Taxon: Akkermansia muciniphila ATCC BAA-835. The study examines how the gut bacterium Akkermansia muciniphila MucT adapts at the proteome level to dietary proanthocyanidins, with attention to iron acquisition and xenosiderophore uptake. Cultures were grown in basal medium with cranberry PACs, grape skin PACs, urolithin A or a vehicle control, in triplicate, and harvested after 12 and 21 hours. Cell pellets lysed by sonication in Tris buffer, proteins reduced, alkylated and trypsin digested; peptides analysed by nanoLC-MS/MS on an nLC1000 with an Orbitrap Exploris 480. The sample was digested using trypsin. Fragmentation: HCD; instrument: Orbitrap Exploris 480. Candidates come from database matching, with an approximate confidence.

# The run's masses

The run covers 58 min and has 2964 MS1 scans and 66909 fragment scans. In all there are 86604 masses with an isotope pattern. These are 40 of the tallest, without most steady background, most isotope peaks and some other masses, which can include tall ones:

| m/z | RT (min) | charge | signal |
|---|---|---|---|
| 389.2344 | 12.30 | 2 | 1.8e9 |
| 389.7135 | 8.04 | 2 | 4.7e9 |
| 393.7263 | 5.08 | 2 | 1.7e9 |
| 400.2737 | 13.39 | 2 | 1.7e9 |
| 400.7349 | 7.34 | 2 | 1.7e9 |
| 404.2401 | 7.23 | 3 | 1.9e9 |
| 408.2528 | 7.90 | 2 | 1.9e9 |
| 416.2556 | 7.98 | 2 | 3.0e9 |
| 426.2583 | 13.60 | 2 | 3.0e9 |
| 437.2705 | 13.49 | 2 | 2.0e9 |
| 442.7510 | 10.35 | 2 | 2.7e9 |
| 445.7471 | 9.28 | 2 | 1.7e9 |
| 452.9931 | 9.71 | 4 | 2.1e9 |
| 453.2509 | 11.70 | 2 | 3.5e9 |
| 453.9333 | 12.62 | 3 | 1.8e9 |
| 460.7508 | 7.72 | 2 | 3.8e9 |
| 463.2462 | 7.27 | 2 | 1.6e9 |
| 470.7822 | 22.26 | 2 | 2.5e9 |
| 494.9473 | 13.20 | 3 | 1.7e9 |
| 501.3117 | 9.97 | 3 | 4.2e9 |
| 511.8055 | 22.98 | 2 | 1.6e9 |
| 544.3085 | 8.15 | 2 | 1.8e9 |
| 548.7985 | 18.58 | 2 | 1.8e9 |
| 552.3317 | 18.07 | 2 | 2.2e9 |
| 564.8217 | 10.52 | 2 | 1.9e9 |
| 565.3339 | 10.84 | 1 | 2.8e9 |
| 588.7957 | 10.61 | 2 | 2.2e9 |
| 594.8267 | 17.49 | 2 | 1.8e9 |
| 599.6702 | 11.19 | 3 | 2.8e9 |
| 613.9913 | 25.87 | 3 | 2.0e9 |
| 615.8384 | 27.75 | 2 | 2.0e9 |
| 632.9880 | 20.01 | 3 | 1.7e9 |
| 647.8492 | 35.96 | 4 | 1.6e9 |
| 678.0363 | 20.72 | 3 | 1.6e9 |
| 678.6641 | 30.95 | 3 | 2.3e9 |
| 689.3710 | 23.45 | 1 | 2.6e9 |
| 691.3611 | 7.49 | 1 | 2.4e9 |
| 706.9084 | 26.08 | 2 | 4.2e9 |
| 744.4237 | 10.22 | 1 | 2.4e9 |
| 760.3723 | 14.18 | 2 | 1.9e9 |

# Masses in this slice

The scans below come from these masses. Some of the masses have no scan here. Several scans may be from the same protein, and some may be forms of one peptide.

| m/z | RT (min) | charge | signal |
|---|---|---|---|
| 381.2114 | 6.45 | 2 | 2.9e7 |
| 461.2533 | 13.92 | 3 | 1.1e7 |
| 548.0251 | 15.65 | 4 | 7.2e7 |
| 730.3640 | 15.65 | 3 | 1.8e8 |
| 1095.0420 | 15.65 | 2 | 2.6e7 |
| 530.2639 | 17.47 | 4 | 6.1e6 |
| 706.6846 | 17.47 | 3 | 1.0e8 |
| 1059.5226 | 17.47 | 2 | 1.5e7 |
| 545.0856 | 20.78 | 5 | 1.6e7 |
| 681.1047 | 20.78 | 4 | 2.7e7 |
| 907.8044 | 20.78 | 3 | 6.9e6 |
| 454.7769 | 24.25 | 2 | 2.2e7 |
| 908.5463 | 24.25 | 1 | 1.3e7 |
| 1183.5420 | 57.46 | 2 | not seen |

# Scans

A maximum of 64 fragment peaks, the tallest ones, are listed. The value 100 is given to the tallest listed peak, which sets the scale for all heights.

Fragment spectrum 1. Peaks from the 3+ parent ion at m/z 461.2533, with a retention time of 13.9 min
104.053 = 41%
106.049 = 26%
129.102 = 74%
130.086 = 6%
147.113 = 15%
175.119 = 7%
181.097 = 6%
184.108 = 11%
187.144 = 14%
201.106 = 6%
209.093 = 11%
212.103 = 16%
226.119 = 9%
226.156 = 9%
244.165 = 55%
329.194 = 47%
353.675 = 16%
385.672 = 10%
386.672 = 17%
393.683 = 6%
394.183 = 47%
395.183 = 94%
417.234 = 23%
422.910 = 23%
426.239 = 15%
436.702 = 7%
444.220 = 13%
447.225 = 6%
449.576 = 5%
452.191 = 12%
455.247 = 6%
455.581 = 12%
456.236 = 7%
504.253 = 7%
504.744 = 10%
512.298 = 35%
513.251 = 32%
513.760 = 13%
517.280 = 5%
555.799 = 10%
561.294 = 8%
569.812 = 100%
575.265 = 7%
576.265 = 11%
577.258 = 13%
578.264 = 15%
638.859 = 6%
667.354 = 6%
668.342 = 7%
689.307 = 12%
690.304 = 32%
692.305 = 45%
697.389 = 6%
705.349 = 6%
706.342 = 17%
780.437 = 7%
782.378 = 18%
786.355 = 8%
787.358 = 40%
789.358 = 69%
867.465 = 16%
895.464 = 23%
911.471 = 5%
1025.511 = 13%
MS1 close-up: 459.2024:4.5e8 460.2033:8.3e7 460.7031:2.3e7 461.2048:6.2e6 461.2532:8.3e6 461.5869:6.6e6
Best match: DKDGRLPENLPK 0.99
Annotation:
129.102	y1-H2O+
130.086	y1-NH3+
147.113	y1+
226.119	b2-H2O+
226.156	y2-H2O+
244.165	y2+
422.910	y11+++
447.225	b8-H2O++
455.247	precursor-H2O+++
455.581	precursor-NH3+++
456.236	b8++
504.253	b9-H2O++
504.744	b9-NH3++
512.298	y9++
513.251	b9++
561.294	b10-NH3++
569.812	y10++
667.354	b6-H2O+
668.342	b6-NH3+
697.389	y6+
911.471	b8+
1025.511	b9+

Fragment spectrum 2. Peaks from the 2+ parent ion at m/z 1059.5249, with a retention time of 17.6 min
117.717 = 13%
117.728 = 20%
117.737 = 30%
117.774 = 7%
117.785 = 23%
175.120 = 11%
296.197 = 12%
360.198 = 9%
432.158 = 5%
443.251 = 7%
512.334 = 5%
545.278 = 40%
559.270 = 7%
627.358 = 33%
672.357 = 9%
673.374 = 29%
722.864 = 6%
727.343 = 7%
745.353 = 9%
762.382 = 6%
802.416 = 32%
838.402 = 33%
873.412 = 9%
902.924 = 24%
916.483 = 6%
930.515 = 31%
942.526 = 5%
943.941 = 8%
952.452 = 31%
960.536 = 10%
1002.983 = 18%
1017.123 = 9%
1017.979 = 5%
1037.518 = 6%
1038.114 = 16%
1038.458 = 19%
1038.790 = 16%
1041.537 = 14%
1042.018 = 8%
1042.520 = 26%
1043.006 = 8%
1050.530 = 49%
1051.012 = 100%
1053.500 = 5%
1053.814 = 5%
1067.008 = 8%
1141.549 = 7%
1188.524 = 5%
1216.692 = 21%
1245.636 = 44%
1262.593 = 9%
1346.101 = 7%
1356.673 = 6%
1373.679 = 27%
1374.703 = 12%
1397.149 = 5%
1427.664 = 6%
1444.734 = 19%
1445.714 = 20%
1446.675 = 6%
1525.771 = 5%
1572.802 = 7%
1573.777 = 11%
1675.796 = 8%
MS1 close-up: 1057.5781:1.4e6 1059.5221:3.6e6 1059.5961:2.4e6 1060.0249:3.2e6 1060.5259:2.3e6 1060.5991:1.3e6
Best match: LTVECQAQWEKEKGQNAR 0.99
Annotation:
175.120	y1+
296.197	b3-H2O+
360.198	y3+
432.158	internal ECQA
443.251	b4+
545.278	y5+
673.374	y6+
722.864	y12++
727.343	b7-H2O+
745.353	b7+
802.416	y7+
838.402	y14++
873.412	b8+
902.924	y15++
930.515	y8+
943.941	y16-NH3++
952.452	y16++
1002.983	y17++
1041.537	y9-H2O+
1042.520	y9-NH3+
1050.530	precursor-H2O++
1051.012	precursor-NH3++
1188.524	b10+
1245.636	y10+
1356.673	y11-NH3+
1373.679	y11+
1427.664	b12-H2O+
1444.734	y12+
1572.802	y13+
1573.777	b13+
1675.796	y14+

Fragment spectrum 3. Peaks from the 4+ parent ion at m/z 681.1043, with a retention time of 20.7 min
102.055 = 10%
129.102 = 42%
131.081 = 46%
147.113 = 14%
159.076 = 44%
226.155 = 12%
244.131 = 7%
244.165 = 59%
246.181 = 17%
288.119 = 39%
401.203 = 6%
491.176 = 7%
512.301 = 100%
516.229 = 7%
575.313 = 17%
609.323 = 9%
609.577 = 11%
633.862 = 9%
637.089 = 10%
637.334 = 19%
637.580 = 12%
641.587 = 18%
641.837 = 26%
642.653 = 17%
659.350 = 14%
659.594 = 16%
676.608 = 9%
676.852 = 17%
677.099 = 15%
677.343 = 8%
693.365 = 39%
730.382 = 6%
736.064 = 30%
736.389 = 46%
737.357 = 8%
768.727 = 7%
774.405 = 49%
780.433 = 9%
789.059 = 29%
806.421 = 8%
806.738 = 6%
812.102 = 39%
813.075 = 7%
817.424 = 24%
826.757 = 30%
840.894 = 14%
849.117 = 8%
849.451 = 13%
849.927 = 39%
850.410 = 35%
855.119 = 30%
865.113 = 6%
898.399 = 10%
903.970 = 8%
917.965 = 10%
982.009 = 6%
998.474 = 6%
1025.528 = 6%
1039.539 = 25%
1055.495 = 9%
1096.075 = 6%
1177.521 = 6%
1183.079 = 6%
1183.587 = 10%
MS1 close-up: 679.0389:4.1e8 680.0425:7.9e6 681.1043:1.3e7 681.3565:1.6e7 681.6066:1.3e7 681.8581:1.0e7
Relative to scan 1, this peptide measures about 1339.65 Da heavier. Recurring here: scan 1's y1+, y2+ and y9++. Moved by the same mass, divided by the ion's charge: scan 1's b9++ to 1183.079 (b20++ here).
Best match: SAELDKPQEWRDKDGRLPENLPK 0.99
Annotation:
102.055	imm(E)
129.102	y1-H2O+
131.081	a2+
147.113	y1+
159.076	b2+
226.155	y2-H2O+
244.131	internal DK
244.165	y2+
288.119	b3+
401.203	b4+
512.301	y9++
516.229	b5+
575.313	y14+++
609.323	y20++++
609.577	y20++++ 13C
633.862	y11++
641.587	y21++++
641.837	y21++++ 13C
659.350	y22++++
676.608	precursor-H2O++++
676.852	precursor-NH3++++
677.099	precursor-NH3++++ 13C
693.365	y17+++
736.064	y18+++
774.405	y19+++
789.059	b20+++
812.102	y20+++
826.757	b21+++
855.119	y21+++
982.009	y16-H2O++
998.474	b9+
1039.539	y17++
1183.079	b20++
1183.587	b20++ 13C

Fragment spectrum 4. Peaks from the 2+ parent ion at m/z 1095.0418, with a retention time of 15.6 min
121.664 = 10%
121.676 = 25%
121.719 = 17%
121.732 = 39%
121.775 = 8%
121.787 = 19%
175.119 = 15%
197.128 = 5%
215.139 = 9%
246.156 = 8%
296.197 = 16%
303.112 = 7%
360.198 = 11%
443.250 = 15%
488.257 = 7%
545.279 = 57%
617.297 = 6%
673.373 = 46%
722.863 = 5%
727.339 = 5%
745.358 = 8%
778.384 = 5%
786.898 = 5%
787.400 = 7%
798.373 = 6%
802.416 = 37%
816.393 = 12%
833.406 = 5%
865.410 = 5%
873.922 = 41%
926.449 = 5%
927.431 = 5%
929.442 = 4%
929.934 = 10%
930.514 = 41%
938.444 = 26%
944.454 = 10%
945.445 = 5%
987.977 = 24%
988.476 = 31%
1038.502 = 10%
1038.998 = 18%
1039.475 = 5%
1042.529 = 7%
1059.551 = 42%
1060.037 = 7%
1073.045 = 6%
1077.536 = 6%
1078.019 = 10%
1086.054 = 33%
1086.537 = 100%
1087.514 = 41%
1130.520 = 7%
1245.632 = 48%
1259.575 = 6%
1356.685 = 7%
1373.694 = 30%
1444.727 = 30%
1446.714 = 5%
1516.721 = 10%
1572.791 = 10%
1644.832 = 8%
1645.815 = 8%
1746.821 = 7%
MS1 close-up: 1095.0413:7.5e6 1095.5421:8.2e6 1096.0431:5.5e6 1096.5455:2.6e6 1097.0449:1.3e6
Relative to scan 2, this peptide measures about 71.03 Da heavier. The peaks in common include scan 2's y6+, y7+, y8+, y10+, y11+, y12+, y12++ and y13+. Moved by the same mass, divided by the ion's charge: scan 2's b7+ to 816.393, b8+ to 944.454, b10+ to 1259.575, y14+ to 1746.821, y14++ to 873.922.
Best match: LTVEC[Propionamide]QAQWEKEKGQNAR 0.90
Annotation:
175.119	y1+
197.128	b2-H2O+
215.139	b2+
246.156	y2+
296.197	b3-H2O+
303.112	internal C[Propionamide]Q
360.198	y3+
443.250	b4+
488.257	y4+
545.279	y5+
617.297	b5+
673.373	y6+
722.863	y12++
727.339	b6-H2O+
745.358	b6+
778.384	y13-NH3++
786.898	y13++
787.400	y13++ 13C
798.373	b7-H2O+
802.416	y7+
816.393	b7+
865.410	y14-NH3++
873.922	y14++
926.449	b8-H2O+
927.431	b8-NH3+
929.442	y15-H2O++
929.934	y15-NH3++
930.514	y8+
938.444	y15++
944.454	b8+
987.977	y16++
988.476	y16++ 13C
1038.502	y17++
1038.998	y17++ 13C
1042.529	y9-NH3+
1059.551	y9+
1086.537	precursor-NH3++
1130.520	b9+
1245.632	y10+
1259.575	b10+
1373.694	y11+
1444.727	y12+
1516.721	b12+
1572.791	y13+
1746.821	y14+

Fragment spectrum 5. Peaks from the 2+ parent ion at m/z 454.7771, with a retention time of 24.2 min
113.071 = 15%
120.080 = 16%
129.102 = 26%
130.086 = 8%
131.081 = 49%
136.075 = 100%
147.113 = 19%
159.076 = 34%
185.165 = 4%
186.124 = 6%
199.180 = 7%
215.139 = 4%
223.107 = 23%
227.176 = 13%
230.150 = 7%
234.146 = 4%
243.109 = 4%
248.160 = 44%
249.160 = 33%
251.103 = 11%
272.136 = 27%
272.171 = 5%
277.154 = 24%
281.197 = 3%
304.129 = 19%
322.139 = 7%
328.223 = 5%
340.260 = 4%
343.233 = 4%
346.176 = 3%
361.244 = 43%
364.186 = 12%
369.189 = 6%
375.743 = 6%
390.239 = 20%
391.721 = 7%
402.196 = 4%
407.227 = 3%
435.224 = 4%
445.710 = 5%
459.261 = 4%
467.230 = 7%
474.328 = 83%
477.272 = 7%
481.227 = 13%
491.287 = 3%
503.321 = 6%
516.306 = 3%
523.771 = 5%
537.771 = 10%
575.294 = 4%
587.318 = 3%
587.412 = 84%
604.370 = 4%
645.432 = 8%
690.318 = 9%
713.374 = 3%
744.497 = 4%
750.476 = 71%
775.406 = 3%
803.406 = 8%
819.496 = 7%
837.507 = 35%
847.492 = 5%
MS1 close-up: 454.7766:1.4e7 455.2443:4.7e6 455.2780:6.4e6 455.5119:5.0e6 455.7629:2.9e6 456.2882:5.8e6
Best match: ASYIILTK 0.99
Annotation:
129.102	y1-H2O+
130.086	y1-NH3+
131.081	a2+
136.075	imm(Y)
147.113	y1+
159.076	b2+
199.180	internal II-CO
215.139	internal LT
223.107	internal SY-CO
227.176	internal II
230.150	y2-H2O+
248.160	y2+
249.160	internal YI-CO
251.103	internal SY
277.154	internal YI
304.129	b3-H2O+
322.139	b3+
328.223	internal ILT
340.260	internal IIL
343.233	y3-H2O+
346.176	internal SYI-H2O
361.244	y3+
364.186	internal SYI
375.743	y6++
390.239	internal YII
407.227	a4+
435.224	b4+
474.328	y4+
477.272	internal SYII
503.321	internal YIIL
587.412	y5+
750.476	y6+
819.496	y7-H2O+
837.507	y7+

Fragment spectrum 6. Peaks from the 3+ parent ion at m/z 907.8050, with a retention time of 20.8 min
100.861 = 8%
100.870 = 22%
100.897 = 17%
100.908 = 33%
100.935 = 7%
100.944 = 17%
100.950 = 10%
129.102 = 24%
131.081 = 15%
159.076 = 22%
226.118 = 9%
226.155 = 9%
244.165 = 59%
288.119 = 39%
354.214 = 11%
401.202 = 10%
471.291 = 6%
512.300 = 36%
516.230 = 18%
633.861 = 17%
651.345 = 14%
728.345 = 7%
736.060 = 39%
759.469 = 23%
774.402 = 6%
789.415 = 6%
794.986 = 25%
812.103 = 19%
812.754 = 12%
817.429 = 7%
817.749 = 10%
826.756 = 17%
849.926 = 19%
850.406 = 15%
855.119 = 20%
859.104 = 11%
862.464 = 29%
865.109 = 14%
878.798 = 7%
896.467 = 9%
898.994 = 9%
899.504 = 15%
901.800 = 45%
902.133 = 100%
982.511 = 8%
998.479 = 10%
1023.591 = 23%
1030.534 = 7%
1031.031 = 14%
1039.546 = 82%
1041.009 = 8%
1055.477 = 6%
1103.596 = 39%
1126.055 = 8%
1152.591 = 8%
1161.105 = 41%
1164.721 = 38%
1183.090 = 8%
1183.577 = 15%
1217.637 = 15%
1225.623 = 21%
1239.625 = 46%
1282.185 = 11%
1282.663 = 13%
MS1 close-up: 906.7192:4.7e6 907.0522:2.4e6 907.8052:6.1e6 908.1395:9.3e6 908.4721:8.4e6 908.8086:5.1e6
The same neutral mass as scan 3, in a different charge state and at about the same time. Recurring here: that scan's b9+, b20++, y2+, y9++, y11++, y17++, y20+++ and y21+++.
Best match: SAELDKPQEWRDKDGRLPENLPK 0.99
Annotation:
129.102	y1-H2O+
131.081	a2+
159.076	b2+
226.118	internal PQ
226.155	y2-H2O+
244.165	y2+
288.119	b3+
354.214	internal KPQ
401.202	b4+
471.291	y4+
512.300	y9++
516.230	b5+
633.861	y11++
728.345	b12++
812.103	y20+++
855.119	y21+++
862.464	y14++
901.800	precursor-H2O+++
902.133	precursor-NH3+++
982.511	y16-NH3++
998.479	b9+
1023.591	y9+
1030.534	y17-H2O++
1031.031	y17-NH3++
1039.546	y17++
1103.596	y18++
1126.055	b19++
1152.591	y19-NH3++
1161.105	y19++
1183.090	b20++
1217.637	y20++
1239.625	b21++

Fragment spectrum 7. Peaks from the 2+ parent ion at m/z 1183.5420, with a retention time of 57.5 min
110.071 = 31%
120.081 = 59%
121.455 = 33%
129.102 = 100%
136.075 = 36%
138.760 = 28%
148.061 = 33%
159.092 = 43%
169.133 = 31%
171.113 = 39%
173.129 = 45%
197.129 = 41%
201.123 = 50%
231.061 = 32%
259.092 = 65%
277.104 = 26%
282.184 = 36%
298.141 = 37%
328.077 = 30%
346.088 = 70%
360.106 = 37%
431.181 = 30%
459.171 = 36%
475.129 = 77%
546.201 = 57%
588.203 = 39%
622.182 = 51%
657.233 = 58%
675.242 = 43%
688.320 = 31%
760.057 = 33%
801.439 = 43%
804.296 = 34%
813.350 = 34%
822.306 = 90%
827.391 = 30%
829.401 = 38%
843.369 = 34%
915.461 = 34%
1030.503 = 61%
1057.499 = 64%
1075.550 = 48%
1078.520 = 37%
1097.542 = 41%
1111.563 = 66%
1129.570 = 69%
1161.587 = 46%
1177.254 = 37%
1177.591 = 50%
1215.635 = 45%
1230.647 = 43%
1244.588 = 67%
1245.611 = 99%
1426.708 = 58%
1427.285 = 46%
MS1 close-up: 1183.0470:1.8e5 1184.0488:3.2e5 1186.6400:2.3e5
Best match: VALGFAGGQNDVDLSVSLDDDEE isolated at M+1 0.90
Annotation:
120.081	imm(F)
148.061	y1+
171.113	b2+
259.092	y2-H2O+
277.104	y2+
346.088	internal DDD
360.106	internal DDE
431.181	internal SLDD
459.171	internal LDDD
475.129	internal DDDE
622.182	y5+
801.439	b9+
804.296	y7-H2O+
822.306	y7+
915.461	b10+
1030.503	b11+
1111.563	b12-H2O+
1129.570	b12+
1244.588	b13+
1426.708	b15-H2O+

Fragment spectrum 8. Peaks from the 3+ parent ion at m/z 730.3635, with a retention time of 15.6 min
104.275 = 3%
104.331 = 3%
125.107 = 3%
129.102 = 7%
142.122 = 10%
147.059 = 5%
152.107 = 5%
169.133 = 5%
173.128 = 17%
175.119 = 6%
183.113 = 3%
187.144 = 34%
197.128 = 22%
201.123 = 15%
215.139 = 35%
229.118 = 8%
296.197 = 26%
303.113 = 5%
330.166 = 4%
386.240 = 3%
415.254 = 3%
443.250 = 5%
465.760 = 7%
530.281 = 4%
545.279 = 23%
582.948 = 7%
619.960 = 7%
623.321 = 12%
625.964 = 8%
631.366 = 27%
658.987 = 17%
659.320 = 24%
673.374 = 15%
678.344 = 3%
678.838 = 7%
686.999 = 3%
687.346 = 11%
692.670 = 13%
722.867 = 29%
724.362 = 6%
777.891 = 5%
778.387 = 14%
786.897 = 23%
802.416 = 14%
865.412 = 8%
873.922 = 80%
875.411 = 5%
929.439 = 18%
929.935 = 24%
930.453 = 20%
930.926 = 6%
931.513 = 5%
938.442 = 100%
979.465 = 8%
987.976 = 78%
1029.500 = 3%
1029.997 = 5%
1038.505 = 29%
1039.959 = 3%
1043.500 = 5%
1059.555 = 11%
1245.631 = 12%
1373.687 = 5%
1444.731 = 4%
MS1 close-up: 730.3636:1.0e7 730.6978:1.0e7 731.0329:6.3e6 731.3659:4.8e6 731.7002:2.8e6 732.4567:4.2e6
The same neutral mass as scan 4, at another charge and at about the same time. Shared peaks include that scan's y11+, y12+, y12++, y13++, y14++, y15++, y16++ and y17++.
Best match: LTVEC[Propionamide]QAQWEKEKGQNAR 0.90
Annotation:
173.128	internal TV-CO
175.119	y1+
183.113	internal TV-H2O
187.144	a2+
197.128	b2-H2O+
201.123	internal TV
215.139	b2+
229.118	internal VE
296.197	b3-H2O+
303.113	internal C[Propionamide]Q
330.166	internal TVE
386.240	internal KEK
415.254	a4+
443.250	b4+
465.760	y8++
530.281	y9++
545.279	y5+
623.321	y10++
625.964	y15+++
658.987	y16+++
659.320	y16+++ 13C
673.374	y6+
678.344	y11-H2O++
678.838	y11-NH3++
687.346	y11++
692.670	y17+++
722.867	y12++
724.362	precursor-H2O+++
777.891	y13-H2O++
778.387	y13-NH3++
786.897	y13++
802.416	y7+
865.412	y14-NH3++
873.922	y14++
929.439	y15-H2O++
929.935	y15-NH3++
938.442	y15++
979.465	y16-NH3++
987.976	y16++
1029.500	y17-H2O++
1029.997	y17-H2O++ 13C
1038.505	y17++
1059.555	y9+
1245.631	y10+
1373.687	y11+
1444.731	y12+

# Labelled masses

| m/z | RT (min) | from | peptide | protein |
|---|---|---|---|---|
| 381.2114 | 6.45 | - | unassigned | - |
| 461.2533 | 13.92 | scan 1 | DKDGRLPENLPK | lpxK |
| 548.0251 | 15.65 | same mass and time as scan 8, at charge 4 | LTVEC[Propionamide]QAQWEKEKGQNAR | Molecular chaperone DnaK (A0AAX0WNB7) |
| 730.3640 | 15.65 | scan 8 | LTVEC[Propionamide]QAQWEKEKGQNAR | Molecular chaperone DnaK (A0AAX0WNB7) |
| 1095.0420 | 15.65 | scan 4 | LTVEC[Propionamide]QAQWEKEKGQNAR | Molecular chaperone DnaK (A0AAX0WNB7) |
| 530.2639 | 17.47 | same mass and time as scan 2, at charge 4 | LTVECQAQWEKEKGQNAR | Molecular chaperone DnaK (A0AAX0WNB7) |
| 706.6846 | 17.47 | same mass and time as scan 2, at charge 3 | LTVECQAQWEKEKGQNAR | Molecular chaperone DnaK (A0AAX0WNB7) |
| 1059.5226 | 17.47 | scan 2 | LTVECQAQWEKEKGQNAR | Molecular chaperone DnaK (A0AAX0WNB7) |
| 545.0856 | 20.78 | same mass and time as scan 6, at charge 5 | SAELDKPQEWRDKDGRLPENLPK | lpxK |
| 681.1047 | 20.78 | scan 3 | SAELDKPQEWRDKDGRLPENLPK | lpxK |
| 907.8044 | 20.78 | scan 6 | SAELDKPQEWRDKDGRLPENLPK | lpxK |
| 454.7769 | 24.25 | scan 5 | ASYIILTK | lpxK |
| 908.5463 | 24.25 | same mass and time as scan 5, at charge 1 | ASYIILTK | lpxK |
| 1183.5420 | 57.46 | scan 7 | VALGFAGGQNDVDLSVSLDDDEE isolated at M+1 | Molecular chaperone DnaK (A0AAX0WNB7) |

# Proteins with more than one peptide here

- Scans 1, 3, 5 and 6: 3 peptides of Tetraacyldisaccharide 4'-kinase (lpxK, B2UPD5). These scans cover residues 104-126 and 226-233 of its 401 residues.
- Scans 2, 4, 7 and 8: 2 peptides of Molecular chaperone DnaK (CXT95_01490, A0AAX0WNB7). These scans cover residues 230-247 and 252-274 of its 274 residues.